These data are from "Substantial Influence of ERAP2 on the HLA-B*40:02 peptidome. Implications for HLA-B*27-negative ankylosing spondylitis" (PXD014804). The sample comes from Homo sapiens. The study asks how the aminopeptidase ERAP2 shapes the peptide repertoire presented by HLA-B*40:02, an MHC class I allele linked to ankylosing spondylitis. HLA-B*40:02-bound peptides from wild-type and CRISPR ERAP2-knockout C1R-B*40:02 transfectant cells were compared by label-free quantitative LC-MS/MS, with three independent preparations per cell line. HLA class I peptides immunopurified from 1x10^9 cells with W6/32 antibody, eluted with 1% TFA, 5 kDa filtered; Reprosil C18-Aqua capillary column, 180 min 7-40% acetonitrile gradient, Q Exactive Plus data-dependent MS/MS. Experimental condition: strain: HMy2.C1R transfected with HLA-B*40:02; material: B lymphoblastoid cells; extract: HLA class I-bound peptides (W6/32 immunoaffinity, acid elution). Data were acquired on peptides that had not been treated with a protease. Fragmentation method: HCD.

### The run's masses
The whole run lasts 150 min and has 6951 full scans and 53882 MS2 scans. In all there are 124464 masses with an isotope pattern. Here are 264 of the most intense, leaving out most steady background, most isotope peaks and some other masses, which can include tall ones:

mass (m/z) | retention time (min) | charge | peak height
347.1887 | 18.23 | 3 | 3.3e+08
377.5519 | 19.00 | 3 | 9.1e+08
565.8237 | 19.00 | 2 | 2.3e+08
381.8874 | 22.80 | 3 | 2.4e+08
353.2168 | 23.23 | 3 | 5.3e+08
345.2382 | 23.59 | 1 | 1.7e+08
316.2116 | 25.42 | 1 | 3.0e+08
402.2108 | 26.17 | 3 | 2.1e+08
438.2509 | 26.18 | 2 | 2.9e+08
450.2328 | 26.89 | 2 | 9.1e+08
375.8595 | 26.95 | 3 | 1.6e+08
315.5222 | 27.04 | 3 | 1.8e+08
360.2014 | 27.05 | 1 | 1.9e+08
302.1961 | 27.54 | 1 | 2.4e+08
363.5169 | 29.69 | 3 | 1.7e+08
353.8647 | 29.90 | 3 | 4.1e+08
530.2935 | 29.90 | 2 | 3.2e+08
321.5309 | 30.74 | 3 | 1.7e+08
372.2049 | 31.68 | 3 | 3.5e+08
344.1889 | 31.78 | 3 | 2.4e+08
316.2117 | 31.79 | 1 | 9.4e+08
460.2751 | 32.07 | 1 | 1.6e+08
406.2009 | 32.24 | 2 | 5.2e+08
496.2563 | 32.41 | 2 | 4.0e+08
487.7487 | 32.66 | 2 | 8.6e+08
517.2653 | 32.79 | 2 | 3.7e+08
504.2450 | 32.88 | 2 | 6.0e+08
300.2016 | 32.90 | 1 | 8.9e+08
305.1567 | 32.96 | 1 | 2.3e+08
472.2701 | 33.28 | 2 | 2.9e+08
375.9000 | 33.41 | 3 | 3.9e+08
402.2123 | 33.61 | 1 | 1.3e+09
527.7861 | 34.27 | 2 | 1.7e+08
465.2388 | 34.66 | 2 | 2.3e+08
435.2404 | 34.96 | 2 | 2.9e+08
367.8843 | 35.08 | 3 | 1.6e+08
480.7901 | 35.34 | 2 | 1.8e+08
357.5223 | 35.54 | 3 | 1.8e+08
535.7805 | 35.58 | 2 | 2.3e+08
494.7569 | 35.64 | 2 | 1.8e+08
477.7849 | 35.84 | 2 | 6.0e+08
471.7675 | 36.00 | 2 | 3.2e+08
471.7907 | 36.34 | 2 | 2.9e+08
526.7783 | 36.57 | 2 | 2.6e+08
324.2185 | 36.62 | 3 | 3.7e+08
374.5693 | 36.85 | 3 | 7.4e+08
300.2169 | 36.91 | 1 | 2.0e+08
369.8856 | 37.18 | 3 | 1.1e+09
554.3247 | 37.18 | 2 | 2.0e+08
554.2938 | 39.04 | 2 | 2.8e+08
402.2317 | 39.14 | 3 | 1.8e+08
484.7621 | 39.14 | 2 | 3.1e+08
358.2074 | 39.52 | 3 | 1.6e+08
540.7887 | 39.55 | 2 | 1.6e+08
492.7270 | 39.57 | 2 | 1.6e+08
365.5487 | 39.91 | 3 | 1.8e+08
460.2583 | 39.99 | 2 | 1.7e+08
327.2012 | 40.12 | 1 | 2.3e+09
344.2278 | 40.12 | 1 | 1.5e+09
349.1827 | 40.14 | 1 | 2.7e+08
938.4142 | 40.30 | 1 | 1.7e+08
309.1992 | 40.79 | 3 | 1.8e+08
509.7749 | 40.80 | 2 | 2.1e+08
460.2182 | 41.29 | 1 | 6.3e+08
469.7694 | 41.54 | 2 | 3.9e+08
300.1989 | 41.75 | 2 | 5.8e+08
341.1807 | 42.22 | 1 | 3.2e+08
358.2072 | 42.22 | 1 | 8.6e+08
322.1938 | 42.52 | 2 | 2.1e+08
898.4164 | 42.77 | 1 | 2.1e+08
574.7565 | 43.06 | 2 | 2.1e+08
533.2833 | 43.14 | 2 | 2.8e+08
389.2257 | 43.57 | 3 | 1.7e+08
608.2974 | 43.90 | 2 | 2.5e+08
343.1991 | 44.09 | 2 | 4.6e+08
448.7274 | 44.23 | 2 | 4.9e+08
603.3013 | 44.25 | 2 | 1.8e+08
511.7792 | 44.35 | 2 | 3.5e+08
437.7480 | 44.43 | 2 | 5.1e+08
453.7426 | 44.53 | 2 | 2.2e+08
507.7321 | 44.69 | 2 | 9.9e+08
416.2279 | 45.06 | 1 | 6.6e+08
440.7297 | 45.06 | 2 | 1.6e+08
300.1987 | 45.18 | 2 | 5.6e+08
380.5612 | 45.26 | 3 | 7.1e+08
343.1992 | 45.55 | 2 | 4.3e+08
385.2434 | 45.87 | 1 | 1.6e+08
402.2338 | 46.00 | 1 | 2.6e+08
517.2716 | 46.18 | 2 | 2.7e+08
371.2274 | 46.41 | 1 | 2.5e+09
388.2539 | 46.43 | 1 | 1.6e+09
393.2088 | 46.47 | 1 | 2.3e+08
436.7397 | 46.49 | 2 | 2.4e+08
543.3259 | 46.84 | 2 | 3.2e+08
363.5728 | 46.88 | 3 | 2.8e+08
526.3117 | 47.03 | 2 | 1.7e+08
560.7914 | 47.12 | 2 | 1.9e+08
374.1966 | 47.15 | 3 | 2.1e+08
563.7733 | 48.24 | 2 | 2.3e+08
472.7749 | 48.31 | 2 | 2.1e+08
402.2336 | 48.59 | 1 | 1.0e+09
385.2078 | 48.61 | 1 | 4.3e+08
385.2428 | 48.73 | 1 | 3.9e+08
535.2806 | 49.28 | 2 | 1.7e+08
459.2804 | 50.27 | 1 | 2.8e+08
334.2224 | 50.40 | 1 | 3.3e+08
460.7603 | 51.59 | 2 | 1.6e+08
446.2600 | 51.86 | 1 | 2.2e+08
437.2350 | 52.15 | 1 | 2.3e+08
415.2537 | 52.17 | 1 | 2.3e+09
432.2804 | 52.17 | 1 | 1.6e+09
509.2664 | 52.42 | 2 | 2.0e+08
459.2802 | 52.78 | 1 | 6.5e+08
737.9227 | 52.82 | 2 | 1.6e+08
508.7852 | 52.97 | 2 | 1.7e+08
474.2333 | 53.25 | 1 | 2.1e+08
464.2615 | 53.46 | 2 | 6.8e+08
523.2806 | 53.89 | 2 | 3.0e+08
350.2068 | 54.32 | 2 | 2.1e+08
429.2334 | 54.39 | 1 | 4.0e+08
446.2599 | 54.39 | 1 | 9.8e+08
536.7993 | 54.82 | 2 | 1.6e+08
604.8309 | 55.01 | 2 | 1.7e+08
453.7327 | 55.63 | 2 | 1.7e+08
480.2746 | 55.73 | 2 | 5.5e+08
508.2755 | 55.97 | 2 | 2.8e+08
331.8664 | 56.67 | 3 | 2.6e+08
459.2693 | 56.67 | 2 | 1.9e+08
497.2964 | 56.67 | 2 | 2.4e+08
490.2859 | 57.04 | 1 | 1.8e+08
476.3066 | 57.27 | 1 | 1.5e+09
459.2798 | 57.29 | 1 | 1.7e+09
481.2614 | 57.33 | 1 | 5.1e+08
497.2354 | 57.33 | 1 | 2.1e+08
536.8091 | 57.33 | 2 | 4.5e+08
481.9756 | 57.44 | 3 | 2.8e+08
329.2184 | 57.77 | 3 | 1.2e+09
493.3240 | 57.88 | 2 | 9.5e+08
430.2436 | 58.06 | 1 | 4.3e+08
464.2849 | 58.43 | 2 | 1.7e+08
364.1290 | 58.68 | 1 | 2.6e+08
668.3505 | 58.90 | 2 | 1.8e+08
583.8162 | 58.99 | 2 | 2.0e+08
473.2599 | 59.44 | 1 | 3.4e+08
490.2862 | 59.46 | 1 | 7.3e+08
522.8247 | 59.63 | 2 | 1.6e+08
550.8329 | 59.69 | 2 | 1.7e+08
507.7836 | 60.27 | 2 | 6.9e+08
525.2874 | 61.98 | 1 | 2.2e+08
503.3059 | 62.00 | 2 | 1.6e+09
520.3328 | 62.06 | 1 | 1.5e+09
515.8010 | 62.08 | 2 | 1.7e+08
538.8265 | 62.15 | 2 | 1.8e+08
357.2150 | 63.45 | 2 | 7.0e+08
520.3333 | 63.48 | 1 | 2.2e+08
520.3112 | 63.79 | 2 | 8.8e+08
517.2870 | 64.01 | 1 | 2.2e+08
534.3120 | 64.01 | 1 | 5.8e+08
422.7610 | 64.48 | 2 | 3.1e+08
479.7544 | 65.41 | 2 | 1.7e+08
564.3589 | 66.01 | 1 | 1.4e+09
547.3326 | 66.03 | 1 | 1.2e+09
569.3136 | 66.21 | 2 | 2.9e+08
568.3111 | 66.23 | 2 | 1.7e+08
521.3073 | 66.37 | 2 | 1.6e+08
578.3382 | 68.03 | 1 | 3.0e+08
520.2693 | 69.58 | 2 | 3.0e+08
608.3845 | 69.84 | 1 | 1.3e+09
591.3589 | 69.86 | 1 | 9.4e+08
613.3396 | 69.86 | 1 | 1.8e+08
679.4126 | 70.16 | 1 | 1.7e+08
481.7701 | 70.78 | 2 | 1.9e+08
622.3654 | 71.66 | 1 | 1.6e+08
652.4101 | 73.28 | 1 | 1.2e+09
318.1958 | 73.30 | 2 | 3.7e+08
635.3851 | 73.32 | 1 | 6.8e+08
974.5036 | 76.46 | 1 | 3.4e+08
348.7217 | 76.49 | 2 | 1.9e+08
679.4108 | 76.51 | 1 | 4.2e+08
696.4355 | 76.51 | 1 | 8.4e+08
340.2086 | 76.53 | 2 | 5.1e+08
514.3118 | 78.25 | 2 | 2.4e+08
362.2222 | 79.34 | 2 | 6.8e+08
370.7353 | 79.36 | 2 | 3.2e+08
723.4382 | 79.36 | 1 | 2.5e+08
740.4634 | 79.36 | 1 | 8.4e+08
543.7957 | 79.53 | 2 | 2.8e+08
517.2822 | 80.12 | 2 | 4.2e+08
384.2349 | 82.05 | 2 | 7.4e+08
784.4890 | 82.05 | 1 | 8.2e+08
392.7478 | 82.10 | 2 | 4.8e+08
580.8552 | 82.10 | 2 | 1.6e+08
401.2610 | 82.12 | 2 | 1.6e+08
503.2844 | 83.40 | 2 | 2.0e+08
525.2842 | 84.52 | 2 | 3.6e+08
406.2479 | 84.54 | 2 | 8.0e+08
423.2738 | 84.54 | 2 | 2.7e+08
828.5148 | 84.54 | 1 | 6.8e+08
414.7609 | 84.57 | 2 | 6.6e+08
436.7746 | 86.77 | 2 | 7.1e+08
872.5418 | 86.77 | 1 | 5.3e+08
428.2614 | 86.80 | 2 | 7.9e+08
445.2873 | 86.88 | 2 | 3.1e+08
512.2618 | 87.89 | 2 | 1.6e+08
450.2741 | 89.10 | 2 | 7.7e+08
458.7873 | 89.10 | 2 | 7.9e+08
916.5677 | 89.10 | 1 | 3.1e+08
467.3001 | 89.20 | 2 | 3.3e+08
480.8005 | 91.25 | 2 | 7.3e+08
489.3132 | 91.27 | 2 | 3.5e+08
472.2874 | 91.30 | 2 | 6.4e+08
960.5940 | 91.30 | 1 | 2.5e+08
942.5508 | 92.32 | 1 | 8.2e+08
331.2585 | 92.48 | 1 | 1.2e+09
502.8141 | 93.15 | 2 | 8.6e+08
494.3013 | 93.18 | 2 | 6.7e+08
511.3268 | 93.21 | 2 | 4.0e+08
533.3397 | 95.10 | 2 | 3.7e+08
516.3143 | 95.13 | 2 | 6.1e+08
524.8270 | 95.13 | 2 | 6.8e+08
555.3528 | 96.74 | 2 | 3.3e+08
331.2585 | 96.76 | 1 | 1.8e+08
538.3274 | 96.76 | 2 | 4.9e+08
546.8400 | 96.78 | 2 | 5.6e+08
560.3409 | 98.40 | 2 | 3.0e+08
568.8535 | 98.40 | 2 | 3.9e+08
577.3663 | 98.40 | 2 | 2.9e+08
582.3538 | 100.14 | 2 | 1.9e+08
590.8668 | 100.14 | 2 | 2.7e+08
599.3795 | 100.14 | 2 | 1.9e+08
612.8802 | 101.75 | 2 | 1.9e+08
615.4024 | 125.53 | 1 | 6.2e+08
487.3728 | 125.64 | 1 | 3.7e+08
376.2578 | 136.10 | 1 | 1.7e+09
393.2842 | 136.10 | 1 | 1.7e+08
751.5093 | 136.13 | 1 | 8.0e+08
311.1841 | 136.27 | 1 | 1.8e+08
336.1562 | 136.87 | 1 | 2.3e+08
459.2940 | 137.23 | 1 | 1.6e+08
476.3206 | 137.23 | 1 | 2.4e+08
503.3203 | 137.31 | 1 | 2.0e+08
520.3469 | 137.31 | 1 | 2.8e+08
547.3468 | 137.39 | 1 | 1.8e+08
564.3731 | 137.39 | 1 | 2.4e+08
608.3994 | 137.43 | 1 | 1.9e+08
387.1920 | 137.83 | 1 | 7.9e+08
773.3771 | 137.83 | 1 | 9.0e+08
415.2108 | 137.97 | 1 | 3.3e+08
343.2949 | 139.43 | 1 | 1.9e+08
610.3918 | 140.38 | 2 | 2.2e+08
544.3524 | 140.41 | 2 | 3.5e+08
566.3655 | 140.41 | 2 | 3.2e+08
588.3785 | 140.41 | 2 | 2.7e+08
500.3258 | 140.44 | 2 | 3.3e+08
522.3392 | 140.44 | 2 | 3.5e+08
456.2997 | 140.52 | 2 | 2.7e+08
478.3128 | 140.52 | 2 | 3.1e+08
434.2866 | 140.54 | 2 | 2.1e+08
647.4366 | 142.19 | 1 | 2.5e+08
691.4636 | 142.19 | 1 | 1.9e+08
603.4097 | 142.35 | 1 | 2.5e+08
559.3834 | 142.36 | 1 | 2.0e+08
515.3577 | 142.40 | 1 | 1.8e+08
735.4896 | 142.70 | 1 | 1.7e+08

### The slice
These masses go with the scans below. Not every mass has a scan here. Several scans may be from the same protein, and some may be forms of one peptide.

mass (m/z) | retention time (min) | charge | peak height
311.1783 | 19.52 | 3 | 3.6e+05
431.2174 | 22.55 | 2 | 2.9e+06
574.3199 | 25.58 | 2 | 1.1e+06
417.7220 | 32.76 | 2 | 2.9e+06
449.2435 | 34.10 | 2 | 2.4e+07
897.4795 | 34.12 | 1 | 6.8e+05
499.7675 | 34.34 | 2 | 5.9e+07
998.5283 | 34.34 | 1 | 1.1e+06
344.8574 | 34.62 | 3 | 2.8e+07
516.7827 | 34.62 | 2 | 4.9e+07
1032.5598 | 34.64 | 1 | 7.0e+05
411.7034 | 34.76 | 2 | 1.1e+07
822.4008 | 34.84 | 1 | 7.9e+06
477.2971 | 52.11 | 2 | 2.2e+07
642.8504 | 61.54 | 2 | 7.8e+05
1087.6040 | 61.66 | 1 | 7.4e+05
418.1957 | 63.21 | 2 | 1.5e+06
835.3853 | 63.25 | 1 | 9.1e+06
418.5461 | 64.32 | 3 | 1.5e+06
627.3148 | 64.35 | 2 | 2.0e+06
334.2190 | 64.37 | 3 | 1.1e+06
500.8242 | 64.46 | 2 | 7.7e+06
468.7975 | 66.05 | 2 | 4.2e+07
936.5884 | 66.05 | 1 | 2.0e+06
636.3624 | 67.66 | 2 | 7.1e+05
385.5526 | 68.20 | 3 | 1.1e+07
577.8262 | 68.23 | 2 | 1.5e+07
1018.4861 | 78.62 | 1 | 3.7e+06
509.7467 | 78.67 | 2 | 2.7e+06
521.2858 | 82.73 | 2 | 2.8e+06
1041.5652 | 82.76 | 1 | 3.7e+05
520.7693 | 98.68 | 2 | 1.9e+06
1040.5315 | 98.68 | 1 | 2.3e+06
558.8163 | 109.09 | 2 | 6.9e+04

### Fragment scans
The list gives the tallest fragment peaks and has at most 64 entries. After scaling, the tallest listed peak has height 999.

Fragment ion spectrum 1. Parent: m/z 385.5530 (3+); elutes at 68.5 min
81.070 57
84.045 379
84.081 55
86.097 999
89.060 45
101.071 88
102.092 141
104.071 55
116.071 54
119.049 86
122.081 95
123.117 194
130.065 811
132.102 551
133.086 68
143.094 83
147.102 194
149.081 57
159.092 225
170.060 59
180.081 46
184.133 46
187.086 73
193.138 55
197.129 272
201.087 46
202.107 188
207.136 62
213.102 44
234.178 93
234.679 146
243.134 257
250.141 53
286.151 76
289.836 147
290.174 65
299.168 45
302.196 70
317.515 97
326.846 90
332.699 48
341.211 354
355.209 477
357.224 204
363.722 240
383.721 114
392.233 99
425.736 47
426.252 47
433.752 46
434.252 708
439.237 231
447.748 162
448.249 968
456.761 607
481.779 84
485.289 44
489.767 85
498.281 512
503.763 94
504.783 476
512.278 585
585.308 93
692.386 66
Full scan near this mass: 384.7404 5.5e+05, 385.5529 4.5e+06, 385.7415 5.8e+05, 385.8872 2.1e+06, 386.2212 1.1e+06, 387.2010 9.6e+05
Leading candidate: REGRPIWQL [99%]
Source protein: 3-hydroxy-3-methylglutaryl-coenzyme A reductase (HMGCR, P04035)
Fragment assignments: 132.102 (y1); 286.151 (b2); 250.141 (b4++); 355.209 (b6++); 448.249 (b7++); 512.278 (b8++); 243.134 (y2-NH3); 692.386 (b6-NH3); 503.763 (b8-NH3++); 84.045 (imm E-H2O); 86.097 (imm L/I); 101.071 (imm Q); 159.092 (imm W)

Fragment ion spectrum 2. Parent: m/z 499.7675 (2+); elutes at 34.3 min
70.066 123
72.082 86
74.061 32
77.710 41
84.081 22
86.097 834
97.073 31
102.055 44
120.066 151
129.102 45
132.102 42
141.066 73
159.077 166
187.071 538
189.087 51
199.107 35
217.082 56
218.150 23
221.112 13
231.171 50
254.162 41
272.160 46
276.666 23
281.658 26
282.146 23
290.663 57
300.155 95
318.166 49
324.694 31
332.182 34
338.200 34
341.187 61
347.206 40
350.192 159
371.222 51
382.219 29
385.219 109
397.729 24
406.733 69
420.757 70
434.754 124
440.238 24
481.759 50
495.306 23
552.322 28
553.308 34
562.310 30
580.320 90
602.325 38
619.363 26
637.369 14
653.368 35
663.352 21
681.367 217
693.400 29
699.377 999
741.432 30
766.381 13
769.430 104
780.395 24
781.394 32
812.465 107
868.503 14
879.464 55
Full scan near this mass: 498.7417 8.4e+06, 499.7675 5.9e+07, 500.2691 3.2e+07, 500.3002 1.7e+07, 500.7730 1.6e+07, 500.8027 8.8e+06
Leading candidate: GELPRQPTT [99%]
Source protein: Histone deacetylase 5 (HDAC5, Q9UQL6)
Fragment assignments: 120.066 (y1); 221.112 (y2); 318.166 (y3); 602.325 (y5); 699.377 (y6); 350.192 (y6++); 812.465 (y7); 406.733 (y7++); 187.071 (b2); 300.155 (b3); 553.308 (b5); 681.367 (b6); 341.187 (b6++); 879.464 (b8); 440.238 (b8++); 102.055 (y1-H2O); 397.729 (y7-H2O++); 282.146 (b3-H2O); 663.352 (b6-H2O); 332.182 (b6-H2O++); 159.077 (a2); 272.160 (a3); 653.368 (a6); 199.107 (int. PT); 254.162 (int. PR); 382.219 (int. PRQ); 495.306 (int. LPRQ); 580.320 (int. PRQPT); 70.066 (imm P); 74.061 (imm T); 86.097 (imm L/I)

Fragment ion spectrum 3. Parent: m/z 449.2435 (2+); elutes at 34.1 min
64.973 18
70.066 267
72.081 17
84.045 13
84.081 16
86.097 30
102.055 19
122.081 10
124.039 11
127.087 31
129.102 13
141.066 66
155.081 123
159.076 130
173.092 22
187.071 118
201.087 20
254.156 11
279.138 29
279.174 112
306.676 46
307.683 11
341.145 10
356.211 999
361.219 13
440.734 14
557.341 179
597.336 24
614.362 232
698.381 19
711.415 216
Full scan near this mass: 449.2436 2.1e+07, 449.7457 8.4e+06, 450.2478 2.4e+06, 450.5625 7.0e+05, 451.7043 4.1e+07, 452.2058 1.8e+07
Leading candidate: GEPGPVRSV [99%]
Source protein: Katanin p80 WD40 repeat-containing subunit B1 (KATNB1, Q9BVA0)
Fragment assignments: 361.219 (y3); 557.341 (y5); 279.174 (y5++); 614.362 (y6); 307.683 (y6++); 711.415 (y7); 356.211 (y7++); 187.071 (b2); 341.145 (b4); 597.336 (y6-NH3); 159.076 (a2); 440.734 (parent-NH3++); 127.087 (int. PG-CO); 155.081 (int. PG); 70.066 (imm P); 72.081 (imm V); 84.045 (imm E-H2O); 102.055 (imm E)

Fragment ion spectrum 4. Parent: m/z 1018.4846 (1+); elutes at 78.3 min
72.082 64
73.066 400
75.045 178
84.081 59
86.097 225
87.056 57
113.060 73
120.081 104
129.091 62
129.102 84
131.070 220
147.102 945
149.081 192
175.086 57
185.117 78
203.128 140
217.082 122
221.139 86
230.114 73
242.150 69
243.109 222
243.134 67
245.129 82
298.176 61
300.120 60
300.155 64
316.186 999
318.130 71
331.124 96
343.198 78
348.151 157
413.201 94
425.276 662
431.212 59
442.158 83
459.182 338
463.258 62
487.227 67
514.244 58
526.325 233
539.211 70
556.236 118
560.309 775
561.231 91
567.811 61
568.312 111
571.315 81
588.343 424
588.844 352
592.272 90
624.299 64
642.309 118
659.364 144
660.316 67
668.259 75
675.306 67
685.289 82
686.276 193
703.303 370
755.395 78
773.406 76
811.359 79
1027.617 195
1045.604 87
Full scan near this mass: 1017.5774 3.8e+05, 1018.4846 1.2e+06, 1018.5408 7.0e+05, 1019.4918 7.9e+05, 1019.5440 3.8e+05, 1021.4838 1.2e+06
Leading candidate: SENQPFPSL [99%]
Source protein: Glycerophosphocholine phosphodiesterase GPCPD1 (GPCPD1, Q9NPB8)
Fragment assignments: 316.186 (y3); 463.258 (y4); 560.309 (y5); 217.082 (b2); 331.124 (b3); 459.182 (b4); 556.236 (b5); 703.303 (b6); 298.176 (y3-H2O); 442.158 (b4-NH3); 539.211 (b5-NH3); 685.289 (b6-H2O); 686.276 (b6-NH3); 675.306 (a6); 487.227 (int. NQPF); 86.097 (imm L/I); 87.056 (imm N); 120.081 (imm F)

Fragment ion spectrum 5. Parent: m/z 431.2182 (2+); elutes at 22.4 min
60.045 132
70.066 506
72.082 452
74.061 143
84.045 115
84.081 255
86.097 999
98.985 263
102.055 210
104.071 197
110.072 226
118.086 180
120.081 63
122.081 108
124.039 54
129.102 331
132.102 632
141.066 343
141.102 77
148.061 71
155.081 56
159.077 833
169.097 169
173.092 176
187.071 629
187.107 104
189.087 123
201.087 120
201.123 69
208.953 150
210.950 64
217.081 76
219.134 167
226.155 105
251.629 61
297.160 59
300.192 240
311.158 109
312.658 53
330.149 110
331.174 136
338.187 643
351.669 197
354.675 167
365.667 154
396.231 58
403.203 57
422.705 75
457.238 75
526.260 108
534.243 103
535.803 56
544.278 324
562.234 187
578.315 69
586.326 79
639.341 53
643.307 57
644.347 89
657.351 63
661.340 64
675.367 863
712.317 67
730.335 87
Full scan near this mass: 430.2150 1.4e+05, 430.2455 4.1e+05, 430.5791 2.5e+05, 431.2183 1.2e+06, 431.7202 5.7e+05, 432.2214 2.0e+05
Leading candidate: AEHSHPAL [70%]
Source protein: Beta-1,3-N-acetylglucosaminyltransferase manic fringe (MFNG, O00587), if the peptide is right
Fragment assignments: 132.102 (y1); 300.192 (y3); 661.340 (y6); 331.174 (y6++); 201.087 (b2); 562.234 (b5); 330.149 (b6++); 365.667 (b7++); 712.317 (b7-H2O); 173.092 (a2); 534.243 (a5); 422.705 (parent-NH3++); 60.045 (imm S); 70.066 (imm P); 84.045 (imm E-H2O); 86.097 (imm L/I); 102.055 (imm E); 110.072 (imm H)

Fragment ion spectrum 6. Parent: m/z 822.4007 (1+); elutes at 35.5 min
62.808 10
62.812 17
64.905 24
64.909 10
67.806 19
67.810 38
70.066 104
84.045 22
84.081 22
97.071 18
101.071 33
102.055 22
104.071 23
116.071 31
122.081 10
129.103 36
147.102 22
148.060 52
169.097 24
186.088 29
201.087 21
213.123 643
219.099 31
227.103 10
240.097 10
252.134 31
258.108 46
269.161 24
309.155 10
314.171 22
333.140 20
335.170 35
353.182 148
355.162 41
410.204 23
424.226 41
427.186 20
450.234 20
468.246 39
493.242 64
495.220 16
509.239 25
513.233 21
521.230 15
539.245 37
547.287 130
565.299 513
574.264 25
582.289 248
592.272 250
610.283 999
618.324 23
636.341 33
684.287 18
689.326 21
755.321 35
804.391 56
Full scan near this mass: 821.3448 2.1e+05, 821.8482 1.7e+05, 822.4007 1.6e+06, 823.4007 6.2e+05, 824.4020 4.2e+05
Leading candidate: GEAPPGTPP [90%]; or DAAPPSAPP [10%]
Source protein: Zinc finger protein 428 (ZNF428, Q96B54)
Fragment assignments, assuming the first: 116.071 (y1); 213.123 (y2); 314.171 (y3); 468.246 (y5); 565.299 (y6); 636.341 (y7); 258.108 (b3); 355.162 (b4); 509.239 (b6); 610.283 (b7); 353.182 (y4-H2O); 450.234 (y5-H2O); 547.287 (y6-H2O); 618.324 (y7-H2O); 592.272 (b7-H2O); 689.326 (b8-H2O); 582.289 (a7); 804.391 (parent-H2O); 169.097 (int. AP); 201.087 (int. EA); 252.134 (int. PPG); 70.066 (imm P); 84.045 (imm E-H2O); 102.055 (imm E)

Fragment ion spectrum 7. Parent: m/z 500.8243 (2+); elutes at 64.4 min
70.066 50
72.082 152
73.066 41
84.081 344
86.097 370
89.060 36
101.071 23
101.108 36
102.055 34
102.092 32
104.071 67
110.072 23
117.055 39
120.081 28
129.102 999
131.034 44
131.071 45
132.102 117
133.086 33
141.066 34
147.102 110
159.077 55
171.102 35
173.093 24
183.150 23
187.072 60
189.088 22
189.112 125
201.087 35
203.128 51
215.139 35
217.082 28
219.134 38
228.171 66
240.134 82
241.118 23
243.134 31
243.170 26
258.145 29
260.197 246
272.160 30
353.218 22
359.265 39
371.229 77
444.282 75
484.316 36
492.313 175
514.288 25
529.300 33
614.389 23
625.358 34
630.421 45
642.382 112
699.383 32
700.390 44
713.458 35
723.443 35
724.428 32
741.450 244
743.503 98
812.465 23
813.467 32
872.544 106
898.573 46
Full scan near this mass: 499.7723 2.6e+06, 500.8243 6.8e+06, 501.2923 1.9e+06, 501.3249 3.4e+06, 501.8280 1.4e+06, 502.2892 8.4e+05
Leading candidate: KELSALVKL [99%]
Source protein: Protein SGT1 homolog (SUGT1, Q9Y2Z0)
Fragment assignments: 132.102 (y1); 260.197 (y2); 359.265 (y3); 630.421 (y6); 743.503 (y7); 872.544 (y8); 258.145 (b2); 371.229 (b3); 529.300 (b5); 642.382 (b6); 741.450 (b7); 243.170 (y2-NH3); 240.134 (b2-H2O); 241.118 (b2-NH3); 353.218 (b3-H2O); 625.358 (b6-NH3); 723.443 (b7-H2O); 724.428 (b7-NH3); 101.108 (a1); 614.389 (a6); 713.458 (a7); 492.313 (parent-NH3++); 141.066 (int. SA-H2O); 159.077 (int. SA); 215.139 (int. EL-CO); 228.171 (int. VK); 243.134 (int. EL); 272.160 (int. LSA); 72.082 (imm V); 84.081 (imm K-NH3); 86.097 (imm L/I); 102.055 (imm E)

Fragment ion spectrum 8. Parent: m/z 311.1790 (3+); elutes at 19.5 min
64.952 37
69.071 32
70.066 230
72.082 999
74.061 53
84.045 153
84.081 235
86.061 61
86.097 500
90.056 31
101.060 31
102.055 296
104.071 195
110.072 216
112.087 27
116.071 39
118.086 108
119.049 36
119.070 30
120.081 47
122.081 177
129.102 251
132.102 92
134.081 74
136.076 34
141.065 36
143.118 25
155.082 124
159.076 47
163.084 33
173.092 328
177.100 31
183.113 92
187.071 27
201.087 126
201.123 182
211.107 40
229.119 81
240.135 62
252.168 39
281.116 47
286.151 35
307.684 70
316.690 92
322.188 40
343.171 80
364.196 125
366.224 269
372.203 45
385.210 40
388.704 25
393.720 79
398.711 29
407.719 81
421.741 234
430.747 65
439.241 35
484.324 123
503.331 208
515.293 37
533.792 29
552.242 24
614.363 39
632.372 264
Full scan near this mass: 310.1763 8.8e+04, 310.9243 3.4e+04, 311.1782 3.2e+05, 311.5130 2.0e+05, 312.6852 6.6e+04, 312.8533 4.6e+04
Leading candidate: AEVETRKV [99%]
Source protein: Nuclear receptor-binding protein (NRBP1, Q9UHY1)
Fragment assignments: 118.086 (y1); 503.331 (y4); 252.168 (y4++); 632.372 (y5); 316.690 (y5++); 366.224 (y6++); 430.747 (y7++); 201.087 (b2); 407.719 (b7++); 614.363 (y5-H2O); 307.684 (y5-H2O++); 421.741 (y7-H2O++); 173.092 (a2); 515.293 (int. ETRK); 72.082 (imm V); 74.061 (imm T); 84.045 (imm E-H2O); 84.081 (imm K-NH3); 102.055 (imm E); 112.087 (imm R-NH3)

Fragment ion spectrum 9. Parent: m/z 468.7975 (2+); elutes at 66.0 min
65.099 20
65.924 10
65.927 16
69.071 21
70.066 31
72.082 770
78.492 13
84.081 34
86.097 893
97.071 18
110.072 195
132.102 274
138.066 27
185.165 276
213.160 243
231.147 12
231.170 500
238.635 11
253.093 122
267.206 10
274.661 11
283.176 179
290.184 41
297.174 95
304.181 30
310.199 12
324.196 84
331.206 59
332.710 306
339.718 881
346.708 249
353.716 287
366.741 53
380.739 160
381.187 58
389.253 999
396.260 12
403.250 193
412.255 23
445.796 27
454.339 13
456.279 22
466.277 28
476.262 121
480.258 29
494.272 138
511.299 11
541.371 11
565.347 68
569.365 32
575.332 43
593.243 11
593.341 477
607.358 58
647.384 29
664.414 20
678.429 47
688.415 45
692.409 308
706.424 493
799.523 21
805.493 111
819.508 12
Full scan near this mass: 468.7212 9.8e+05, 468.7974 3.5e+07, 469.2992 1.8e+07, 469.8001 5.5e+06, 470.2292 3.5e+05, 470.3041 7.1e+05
Leading candidate: HDKIVIVL [99%]
Source protein: WD repeat domain phosphoinositide-interacting protein 4 (WDR45, Q9Y484)
Fragment assignments: 132.102 (y1); 231.170 (y2); 799.523 (y7); 253.093 (b2); 381.187 (b3); 494.272 (b4); 593.341 (b5); 297.174 (b5++); 706.424 (b6); 353.716 (b6++); 805.493 (b7); 403.250 (b7++); 213.160 (y2-H2O); 476.262 (b4-H2O); 238.635 (b4-H2O++); 575.332 (b5-H2O); 688.415 (b6-H2O); 466.277 (a4); 565.347 (a5); 678.429 (a6); 454.339 (int. KIVI); 456.279 (int. DKIV); 72.082 (imm V); 84.081 (imm K-NH3); 86.097 (imm L/I); 110.072 (imm H)

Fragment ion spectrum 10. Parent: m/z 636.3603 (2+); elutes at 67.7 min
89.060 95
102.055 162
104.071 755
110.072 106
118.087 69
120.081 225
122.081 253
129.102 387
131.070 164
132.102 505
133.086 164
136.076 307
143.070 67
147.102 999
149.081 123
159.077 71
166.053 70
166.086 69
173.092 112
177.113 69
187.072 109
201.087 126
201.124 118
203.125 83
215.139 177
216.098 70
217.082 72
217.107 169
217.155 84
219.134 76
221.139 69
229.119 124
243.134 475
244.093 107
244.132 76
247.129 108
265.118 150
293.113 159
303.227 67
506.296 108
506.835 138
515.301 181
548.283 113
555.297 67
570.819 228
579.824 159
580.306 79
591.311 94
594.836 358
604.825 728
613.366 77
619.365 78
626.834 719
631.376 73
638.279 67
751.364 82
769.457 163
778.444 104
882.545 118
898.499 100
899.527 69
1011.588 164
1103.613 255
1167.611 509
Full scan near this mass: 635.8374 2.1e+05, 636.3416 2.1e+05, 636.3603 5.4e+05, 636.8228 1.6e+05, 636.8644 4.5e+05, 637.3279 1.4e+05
Leading candidate: IEIREKLEEL [90%]
Source protein: Putative RNA-binding protein Luc7-like 2 (LUC7L2, Q9Y383)
Fragment assignments: 132.102 (y1); 631.376 (y5); 515.301 (y8++); 579.824 (y9++); 243.134 (b2); 769.457 (b6); 882.545 (b7); 1011.588 (b8); 506.296 (b8++); 570.819 (b9++); 898.499 (y7-H2O); 215.139 (a2); 102.055 (imm E)

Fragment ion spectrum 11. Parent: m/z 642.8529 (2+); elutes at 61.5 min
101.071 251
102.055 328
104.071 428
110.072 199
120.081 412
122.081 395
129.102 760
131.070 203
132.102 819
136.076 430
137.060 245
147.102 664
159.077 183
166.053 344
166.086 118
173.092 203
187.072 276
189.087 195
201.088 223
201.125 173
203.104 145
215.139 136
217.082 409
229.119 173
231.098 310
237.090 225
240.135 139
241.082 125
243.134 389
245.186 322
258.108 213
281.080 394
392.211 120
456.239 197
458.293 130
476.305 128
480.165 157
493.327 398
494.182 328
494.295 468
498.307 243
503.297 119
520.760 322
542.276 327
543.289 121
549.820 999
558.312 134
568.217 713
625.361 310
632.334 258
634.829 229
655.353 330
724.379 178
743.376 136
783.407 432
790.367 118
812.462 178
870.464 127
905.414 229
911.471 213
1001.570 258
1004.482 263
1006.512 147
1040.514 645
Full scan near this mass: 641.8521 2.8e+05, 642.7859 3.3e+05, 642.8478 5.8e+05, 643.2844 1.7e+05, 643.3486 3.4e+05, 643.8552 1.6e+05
Leading candidate: REQQLQQELL [90%]
Source protein: Histone deacetylase 5 (HDAC5, Q9UQL6) (or a close relative)
Fragment assignments: 132.102 (y1); 245.186 (y2); 655.353 (b5); 783.407 (b6); 392.211 (b6++); 911.471 (b7); 456.239 (b7++); 1040.514 (b8); 520.760 (b8++); 101.071 (imm Q); 102.055 (imm E)

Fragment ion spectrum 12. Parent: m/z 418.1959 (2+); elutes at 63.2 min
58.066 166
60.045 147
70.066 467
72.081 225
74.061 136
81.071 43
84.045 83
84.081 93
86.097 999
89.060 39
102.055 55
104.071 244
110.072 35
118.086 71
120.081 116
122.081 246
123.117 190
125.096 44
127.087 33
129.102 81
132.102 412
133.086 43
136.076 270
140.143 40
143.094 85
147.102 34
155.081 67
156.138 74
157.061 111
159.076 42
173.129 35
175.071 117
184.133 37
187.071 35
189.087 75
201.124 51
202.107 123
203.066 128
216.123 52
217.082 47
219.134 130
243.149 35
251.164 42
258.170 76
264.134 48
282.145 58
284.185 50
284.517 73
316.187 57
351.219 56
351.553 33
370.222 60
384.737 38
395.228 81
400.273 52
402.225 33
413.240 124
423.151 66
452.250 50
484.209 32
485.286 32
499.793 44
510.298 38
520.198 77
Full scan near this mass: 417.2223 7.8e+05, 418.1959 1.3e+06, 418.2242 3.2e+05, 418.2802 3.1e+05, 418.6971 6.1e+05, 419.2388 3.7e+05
Leading candidate: SDYGPPSL [99%]
Source protein: Cyclin-dependent kinase 2-associated protein 1 (CDK2AP1, O14519)
Fragment assignments: 132.102 (y1); 219.134 (y2); 316.187 (y3); 413.240 (y4); 203.066 (b2); 423.151 (b4); 201.124 (y2-H2O); 395.228 (y4-H2O); 452.250 (y5-H2O); 60.045 (a1); 175.071 (a2); 127.087 (int. GP-CO); 155.081 (int. GP); 264.134 (int. PPS-H2O); 282.145 (int. PPS); 70.066 (imm P); 86.097 (imm L/I); 136.076 (imm Y)

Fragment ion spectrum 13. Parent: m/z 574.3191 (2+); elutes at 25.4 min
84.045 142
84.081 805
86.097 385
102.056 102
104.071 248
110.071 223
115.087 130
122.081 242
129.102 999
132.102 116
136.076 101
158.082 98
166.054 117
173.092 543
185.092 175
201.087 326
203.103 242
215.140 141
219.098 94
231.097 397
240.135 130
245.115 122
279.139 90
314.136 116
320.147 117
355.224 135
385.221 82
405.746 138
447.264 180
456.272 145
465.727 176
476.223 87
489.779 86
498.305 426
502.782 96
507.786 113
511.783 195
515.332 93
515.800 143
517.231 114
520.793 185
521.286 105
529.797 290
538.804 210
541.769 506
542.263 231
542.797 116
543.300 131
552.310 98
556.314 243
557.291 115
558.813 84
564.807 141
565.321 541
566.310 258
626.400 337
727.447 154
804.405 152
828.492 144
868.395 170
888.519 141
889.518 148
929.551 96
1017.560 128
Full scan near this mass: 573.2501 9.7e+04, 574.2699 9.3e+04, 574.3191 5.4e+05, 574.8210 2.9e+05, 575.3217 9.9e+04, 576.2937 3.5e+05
Leading candidate: REVLKTTTEA [99%]
Source protein: 3-hydroxy-3-methylglutaryl-coenzyme A reductase (HMGCR, P04035)
Fragment assignments: 219.098 (y2); 320.147 (y3); 385.221 (b3); 498.305 (b4); 626.400 (b5); 727.447 (b6); 828.492 (b7); 929.551 (b8); 529.797 (b9++); 201.087 (y2-H2O); 355.224 (b6-H2O++); 405.746 (b7-H2O++); 456.272 (b8-H2O++); 520.793 (b9-H2O++); 521.286 (b9-NH3++); 565.321 (parent-H2O++); 84.045 (imm E-H2O); 84.081 (imm K-NH3); 86.097 (imm L/I); 102.056 (imm E)

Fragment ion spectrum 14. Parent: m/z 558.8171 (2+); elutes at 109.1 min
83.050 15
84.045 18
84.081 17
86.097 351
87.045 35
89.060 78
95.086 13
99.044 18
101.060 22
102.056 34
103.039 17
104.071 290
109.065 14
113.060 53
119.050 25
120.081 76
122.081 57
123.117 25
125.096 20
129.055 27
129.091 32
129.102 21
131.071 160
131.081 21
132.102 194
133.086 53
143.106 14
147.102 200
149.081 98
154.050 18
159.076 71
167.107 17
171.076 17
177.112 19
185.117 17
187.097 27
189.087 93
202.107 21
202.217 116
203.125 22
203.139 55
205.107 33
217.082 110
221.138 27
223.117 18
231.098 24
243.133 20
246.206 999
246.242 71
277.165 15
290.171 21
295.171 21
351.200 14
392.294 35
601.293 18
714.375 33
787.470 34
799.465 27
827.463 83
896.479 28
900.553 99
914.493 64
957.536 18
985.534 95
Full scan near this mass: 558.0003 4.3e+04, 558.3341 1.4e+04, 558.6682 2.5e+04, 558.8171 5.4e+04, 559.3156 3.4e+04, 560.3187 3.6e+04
Leading candidate: SELDRLLSAL [99%]
Source protein: Pleckstrin homology domain-containing family M member 2 (PLEKHM2, Q8IWE5)
Fragment assignments: 132.102 (y1); 203.139 (y2); 290.171 (y3); 787.470 (y7); 900.553 (y8); 217.082 (b2); 601.293 (b5); 714.375 (b6); 827.463 (b7); 914.493 (b8); 985.534 (b9); 896.479 (b8-H2O); 189.087 (a2); 799.465 (a7); 957.536 (a9); 84.045 (imm E-H2O); 86.097 (imm L/I); 102.056 (imm E)

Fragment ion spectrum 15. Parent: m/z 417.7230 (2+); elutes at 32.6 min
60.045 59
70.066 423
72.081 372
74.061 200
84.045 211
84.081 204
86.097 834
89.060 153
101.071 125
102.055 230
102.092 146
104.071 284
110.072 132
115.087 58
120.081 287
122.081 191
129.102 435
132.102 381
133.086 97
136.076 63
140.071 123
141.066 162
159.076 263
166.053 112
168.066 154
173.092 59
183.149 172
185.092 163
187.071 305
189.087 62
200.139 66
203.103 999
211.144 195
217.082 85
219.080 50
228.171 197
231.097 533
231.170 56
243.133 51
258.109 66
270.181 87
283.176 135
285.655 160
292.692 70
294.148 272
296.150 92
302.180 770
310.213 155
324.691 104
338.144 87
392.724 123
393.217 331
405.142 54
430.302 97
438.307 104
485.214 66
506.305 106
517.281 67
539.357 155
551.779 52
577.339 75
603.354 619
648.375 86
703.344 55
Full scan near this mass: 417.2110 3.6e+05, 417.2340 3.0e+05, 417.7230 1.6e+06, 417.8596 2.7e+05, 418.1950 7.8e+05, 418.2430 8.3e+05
Leading candidate: ADAM[Oxidation]AKVL [99%]
Source protein: RRP15-like protein (RRP15, Q9Y3B9)
Fragment assignments: 132.102 (y1); 231.170 (y2); 430.302 (y4); 577.339 (y5); 648.375 (y6); 324.691 (y6++); 187.071 (b2); 258.109 (b3); 405.142 (b4); 703.344 (b7); 292.692 (y6-CH4SO++); 159.076 (a2); 72.081 (imm V); 84.081 (imm K-NH3); 86.097 (imm L/I)

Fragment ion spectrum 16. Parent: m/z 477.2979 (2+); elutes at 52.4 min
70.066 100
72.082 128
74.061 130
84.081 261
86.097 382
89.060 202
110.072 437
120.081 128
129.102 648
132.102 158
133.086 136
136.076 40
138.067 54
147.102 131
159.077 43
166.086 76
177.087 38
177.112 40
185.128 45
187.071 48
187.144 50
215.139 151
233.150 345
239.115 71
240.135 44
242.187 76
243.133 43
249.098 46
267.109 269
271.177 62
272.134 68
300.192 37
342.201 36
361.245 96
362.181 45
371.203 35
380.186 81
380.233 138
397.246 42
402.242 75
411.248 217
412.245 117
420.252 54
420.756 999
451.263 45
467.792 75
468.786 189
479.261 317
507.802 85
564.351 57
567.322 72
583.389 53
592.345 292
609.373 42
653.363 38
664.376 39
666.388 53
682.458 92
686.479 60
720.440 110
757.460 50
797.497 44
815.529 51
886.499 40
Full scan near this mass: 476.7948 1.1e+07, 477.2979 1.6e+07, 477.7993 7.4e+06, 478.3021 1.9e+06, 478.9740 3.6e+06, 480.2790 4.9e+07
Leading candidate: RDVPVVRL [99%]
Source protein: Exostosin-2 (EXT2, Q93063)
Fragment assignments: 132.102 (y1); 583.389 (y5); 682.458 (y6); 272.134 (b2); 371.203 (b3); 567.322 (b5); 666.388 (b6); 271.177 (y2-NH3); 468.786 (parent-NH3++); 70.066 (imm P); 72.082 (imm V); 86.097 (imm L/I)
Likely also present: HELVIKTL, charge 2, m/z 476.80; its peaks: 233.150 (y2); 267.109 (b2); 361.245 (y3); 479.261 (b4); 592.345 (b5); 686.479 (y6); 720.440 (b6)

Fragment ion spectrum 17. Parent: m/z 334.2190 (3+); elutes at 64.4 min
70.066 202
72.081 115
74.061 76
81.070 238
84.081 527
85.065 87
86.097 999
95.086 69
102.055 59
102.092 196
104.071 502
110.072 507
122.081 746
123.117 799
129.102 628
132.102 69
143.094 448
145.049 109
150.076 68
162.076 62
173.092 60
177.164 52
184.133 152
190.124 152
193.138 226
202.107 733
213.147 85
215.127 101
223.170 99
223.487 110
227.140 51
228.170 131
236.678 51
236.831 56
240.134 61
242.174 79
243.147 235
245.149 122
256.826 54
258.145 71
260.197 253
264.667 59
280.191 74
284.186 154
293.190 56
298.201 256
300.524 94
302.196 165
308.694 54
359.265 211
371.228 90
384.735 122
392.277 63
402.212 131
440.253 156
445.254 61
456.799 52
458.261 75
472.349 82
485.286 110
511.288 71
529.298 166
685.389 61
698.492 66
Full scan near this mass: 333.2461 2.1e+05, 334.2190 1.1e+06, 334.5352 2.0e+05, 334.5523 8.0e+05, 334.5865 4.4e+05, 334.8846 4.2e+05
Same neutral mass as scan 7, at another charge and at about the same time. Shared peaks include scan 7's b2, b3, b5, y1, y2 and y3.
Leading candidate: KELSALVKL [99%]
Source protein: Protein SGT1 homolog (SUGT1, Q9Y2Z0)
Fragment assignments: 132.102 (y1); 260.197 (y2); 359.265 (y3); 472.349 (y4); 236.678 (y4++); 258.145 (b2); 371.228 (b3); 458.261 (b4); 529.298 (b5); 240.134 (b2-H2O); 440.253 (b4-H2O); 511.288 (b5-H2O); 72.081 (imm V); 84.081 (imm K-NH3); 86.097 (imm L/I); 102.055 (imm E)

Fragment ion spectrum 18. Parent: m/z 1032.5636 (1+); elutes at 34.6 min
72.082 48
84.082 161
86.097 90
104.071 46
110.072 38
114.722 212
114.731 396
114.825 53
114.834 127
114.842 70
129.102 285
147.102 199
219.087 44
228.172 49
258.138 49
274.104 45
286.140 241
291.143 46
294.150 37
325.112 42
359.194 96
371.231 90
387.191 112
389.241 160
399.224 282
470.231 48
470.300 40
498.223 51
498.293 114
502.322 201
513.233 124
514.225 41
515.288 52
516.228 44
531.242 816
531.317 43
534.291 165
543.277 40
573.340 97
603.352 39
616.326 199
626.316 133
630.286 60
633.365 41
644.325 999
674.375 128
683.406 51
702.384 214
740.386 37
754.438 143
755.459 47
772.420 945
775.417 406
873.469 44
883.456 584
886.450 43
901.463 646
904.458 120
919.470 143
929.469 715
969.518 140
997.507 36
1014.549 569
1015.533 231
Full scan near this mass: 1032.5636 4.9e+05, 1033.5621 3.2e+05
Leading candidate: KETGDIKEL [90%]
Source protein: Squalene monooxygenase (SQLE, Q14534)
Fragment assignments: 389.241 (y3); 502.322 (y4); 674.375 (y6); 775.417 (y7); 904.458 (y8); 359.194 (b3); 531.242 (b5); 644.325 (b6); 772.420 (b7); 901.463 (b8); 371.231 (y3-H2O); 886.450 (y8-H2O); 513.233 (b5-H2O); 626.316 (b6-H2O); 883.456 (b8-H2O); 616.326 (a6); 873.469 (a8); 1014.549 (parent-H2O); 1015.533 (parent-NH3); 274.104 (int. TGD); 286.140 (int. GDI); 84.082 (imm K-NH3); 86.097 (imm L/I)

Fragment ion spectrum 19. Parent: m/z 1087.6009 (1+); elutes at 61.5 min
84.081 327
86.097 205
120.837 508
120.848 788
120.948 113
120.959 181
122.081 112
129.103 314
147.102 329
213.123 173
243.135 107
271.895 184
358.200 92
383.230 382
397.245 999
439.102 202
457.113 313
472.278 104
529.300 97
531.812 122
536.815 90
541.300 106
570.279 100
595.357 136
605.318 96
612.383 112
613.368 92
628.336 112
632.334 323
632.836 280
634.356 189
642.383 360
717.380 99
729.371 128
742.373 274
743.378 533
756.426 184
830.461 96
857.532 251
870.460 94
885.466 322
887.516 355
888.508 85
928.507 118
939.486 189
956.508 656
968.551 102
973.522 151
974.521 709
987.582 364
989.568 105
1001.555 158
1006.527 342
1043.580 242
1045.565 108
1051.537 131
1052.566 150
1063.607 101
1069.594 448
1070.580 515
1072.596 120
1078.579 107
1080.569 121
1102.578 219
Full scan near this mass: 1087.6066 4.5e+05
Leading candidate: KELTGLNEAL [99%]
Source protein: 3-hydroxy-3-methylglutaryl-coenzyme A reductase (HMGCR, P04035)
Fragment assignments: 717.380 (y7); 830.461 (y8); 472.278 (b4); 529.300 (b5); 642.383 (b6); 756.426 (b7); 885.466 (b8); 956.508 (b9); 541.300 (y5-H2O); 939.486 (b9-NH3); 928.507 (a9); 1069.594 (parent-H2O); 1070.580 (parent-NH3); 84.081 (imm K-NH3); 86.097 (imm L/I)

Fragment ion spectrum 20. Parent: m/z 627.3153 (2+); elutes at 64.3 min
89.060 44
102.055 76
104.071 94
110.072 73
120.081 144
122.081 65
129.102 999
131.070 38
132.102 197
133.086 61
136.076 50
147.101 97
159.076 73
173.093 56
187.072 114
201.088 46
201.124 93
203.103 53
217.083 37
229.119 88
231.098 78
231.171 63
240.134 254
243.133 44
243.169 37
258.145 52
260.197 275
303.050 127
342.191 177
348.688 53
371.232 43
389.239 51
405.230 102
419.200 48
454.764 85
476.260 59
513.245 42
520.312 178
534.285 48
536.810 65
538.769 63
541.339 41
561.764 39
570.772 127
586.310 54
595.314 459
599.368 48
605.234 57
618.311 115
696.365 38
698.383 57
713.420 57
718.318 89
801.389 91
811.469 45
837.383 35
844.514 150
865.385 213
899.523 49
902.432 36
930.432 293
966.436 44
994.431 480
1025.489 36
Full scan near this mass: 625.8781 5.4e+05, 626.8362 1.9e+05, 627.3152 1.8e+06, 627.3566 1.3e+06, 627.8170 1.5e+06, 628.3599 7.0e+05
Leading candidate: GEM[Oxidation]RDLFEKL [99%]
Source protein: MAX gene-associated protein (MGA, Q8IWI9)
Fragment assignments: 132.102 (y1); 260.197 (y2); 389.239 (y3); 534.285 (y8++); 187.072 (b2); 605.234 (b5); 718.318 (b6); 865.385 (b7); 994.431 (b8); 561.764 (b9++); 243.169 (y2-NH3); 371.232 (y3-H2O); 801.389 (b7-CH4SO); 930.432 (b8-CH4SO); 159.076 (a2); 966.436 (a8); 595.314 (parent-CH4SO++); 618.311 (parent-H2O++); 102.055 (imm E); 120.081 (imm F)

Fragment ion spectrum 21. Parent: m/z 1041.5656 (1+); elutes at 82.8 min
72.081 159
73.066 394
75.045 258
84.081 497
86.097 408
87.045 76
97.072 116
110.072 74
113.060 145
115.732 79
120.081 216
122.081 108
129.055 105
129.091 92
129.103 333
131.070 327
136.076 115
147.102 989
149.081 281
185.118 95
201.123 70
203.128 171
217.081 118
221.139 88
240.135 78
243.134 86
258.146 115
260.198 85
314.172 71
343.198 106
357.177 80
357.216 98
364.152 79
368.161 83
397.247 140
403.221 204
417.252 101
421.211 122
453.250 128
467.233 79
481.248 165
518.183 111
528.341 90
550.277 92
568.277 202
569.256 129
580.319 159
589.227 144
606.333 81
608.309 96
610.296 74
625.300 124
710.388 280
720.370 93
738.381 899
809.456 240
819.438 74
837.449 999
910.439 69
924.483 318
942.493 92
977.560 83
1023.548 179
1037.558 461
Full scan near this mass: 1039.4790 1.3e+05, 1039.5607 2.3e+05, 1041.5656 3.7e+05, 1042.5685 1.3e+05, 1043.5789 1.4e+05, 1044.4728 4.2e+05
Leading candidate: KEYFGIVSV [99%]
Source protein: Glycoprotein integral membrane protein 1 (GINM1, Q9NU53)
Fragment assignments: 258.146 (b2); 421.211 (b3); 568.277 (b4); 625.300 (b5); 738.381 (b6); 837.449 (b7); 924.483 (b8); 720.370 (b6-H2O); 819.438 (b7-H2O); 710.388 (a6); 809.456 (a7); 1023.548 (parent-H2O); 357.216 (int. GIVS); 368.161 (int. YFG); 417.252 (int. FGIV); 481.248 (int. YFGI); 72.081 (imm V); 84.081 (imm K-NH3); 86.097 (imm L/I); 120.081 (imm F); 136.076 (imm Y)

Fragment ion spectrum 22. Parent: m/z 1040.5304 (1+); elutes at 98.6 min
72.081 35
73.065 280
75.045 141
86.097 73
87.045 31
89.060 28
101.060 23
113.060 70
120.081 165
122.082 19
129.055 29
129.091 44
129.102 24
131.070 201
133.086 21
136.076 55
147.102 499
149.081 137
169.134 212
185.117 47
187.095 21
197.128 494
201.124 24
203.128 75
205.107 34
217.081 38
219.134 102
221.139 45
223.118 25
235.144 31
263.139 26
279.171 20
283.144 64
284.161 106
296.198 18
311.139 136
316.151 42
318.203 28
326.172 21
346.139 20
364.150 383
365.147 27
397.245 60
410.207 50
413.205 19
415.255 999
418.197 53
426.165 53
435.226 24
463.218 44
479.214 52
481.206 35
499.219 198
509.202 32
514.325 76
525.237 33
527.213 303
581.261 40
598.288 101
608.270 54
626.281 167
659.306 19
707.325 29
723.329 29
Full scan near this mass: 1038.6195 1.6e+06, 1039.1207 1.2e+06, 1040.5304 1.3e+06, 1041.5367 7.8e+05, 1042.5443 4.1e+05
Leading candidate: TDFYVPVSL [99%]
Source protein: Arylsulfatase A (ARSA, P15289)
Fragment assignments: 219.134 (y2); 318.203 (y3); 415.255 (y4); 514.325 (y5); 217.081 (b2); 364.150 (b3); 527.213 (b4); 626.281 (b5); 723.329 (b6); 201.124 (y2-H2O); 397.245 (y4-H2O); 509.202 (b4-H2O); 608.270 (b5-H2O); 499.219 (a4); 598.288 (a5); 169.134 (int. VP-CO); 197.128 (int. VP); 235.144 (int. YV-CO); 263.139 (int. YV); 283.144 (int. FY-CO); 284.161 (int. PVS); 296.198 (int. VPV); 311.139 (int. FY); 410.207 (int. FYV); 426.165 (int. DFY); 525.237 (int. DFYV); 72.081 (imm V); 86.097 (imm L/I); 120.081 (imm F); 136.076 (imm Y)

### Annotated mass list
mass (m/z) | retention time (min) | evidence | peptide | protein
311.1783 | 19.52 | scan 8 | AEVETRKV | NRBP1
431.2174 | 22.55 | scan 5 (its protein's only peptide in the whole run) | AEHSHPAL (uncertain) | MFNG, if the peptide is right (rests on one peptide)
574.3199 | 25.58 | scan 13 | REVLKTTTEA | HMGCR
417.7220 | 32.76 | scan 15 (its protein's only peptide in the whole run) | ADAM[Oxidation]AKVL | RRP15 (rests on one peptide)
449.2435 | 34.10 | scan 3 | GEPGPVRSV | KATNB1
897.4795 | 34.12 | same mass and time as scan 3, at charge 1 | GEPGPVRSV | KATNB1
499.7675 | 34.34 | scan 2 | GELPRQPTT | HDAC5
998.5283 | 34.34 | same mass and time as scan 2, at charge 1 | GELPRQPTT | HDAC5
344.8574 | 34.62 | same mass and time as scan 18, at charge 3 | KETGDIKEL | SQLE
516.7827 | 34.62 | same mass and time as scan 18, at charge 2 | KETGDIKEL | SQLE
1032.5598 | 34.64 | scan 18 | KETGDIKEL | SQLE
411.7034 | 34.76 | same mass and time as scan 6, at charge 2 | GEAPPGTPP | ZNF428
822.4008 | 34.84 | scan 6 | GEAPPGTPP | ZNF428
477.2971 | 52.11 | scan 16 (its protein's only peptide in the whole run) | RDVPVVRL | EXT2 (rests on one peptide)
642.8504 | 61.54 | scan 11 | REQQLQQELL | HDAC5 (or a close relative)
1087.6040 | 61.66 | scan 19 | KELTGLNEAL | HMGCR
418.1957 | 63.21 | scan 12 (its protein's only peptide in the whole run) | SDYGPPSL | CDK2AP1 (rests on one peptide)
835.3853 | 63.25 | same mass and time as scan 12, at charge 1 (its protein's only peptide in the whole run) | SDYGPPSL | CDK2AP1 (rests on one peptide)
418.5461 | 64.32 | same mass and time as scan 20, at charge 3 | GEM[Oxidation]RDLFEKL | MGA
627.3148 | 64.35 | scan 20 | GEM[Oxidation]RDLFEKL | MGA
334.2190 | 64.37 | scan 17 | KELSALVKL | SUGT1
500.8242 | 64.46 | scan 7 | KELSALVKL | SUGT1
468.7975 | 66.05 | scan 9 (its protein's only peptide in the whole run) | HDKIVIVL | WDR45 (rests on one peptide)
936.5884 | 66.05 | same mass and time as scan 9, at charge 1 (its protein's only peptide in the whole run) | HDKIVIVL | WDR45 (rests on one peptide)
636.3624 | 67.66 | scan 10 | IEIREKLEEL | LUC7L2
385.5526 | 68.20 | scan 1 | REGRPIWQL | HMGCR
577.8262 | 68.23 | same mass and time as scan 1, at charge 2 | REGRPIWQL | HMGCR
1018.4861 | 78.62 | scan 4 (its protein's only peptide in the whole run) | SENQPFPSL | GPCPD1 (rests on one peptide)
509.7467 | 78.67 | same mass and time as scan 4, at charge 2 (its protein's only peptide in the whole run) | SENQPFPSL | GPCPD1 (rests on one peptide)
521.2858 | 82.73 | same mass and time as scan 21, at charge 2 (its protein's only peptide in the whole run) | KEYFGIVSV | GINM1 (rests on one peptide)
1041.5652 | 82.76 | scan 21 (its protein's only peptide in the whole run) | KEYFGIVSV | GINM1 (rests on one peptide)
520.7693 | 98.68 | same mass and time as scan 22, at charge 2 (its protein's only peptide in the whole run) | TDFYVPVSL | ARSA (rests on one peptide)
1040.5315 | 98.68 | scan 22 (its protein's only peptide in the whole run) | TDFYVPVSL | ARSA (rests on one peptide)
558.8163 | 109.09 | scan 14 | SELDRLLSAL | PLEKHM2

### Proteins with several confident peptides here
- Scans 1, 13 and 19: 3 peptides of 3-hydroxy-3-methylglutaryl-coenzyme A reductase (HMGCR, P04035). These scans cover residues 116-125, 227-235 and 718-727 of its 888 residues.
- Scans 2 and 11: 2 peptides of Histone deacetylase 5 (HDAC5, Q9UQL6). These scans cover residues 72-81 and 539-547 of its 1122 residues. 1 of the peptides could also come from a close relative.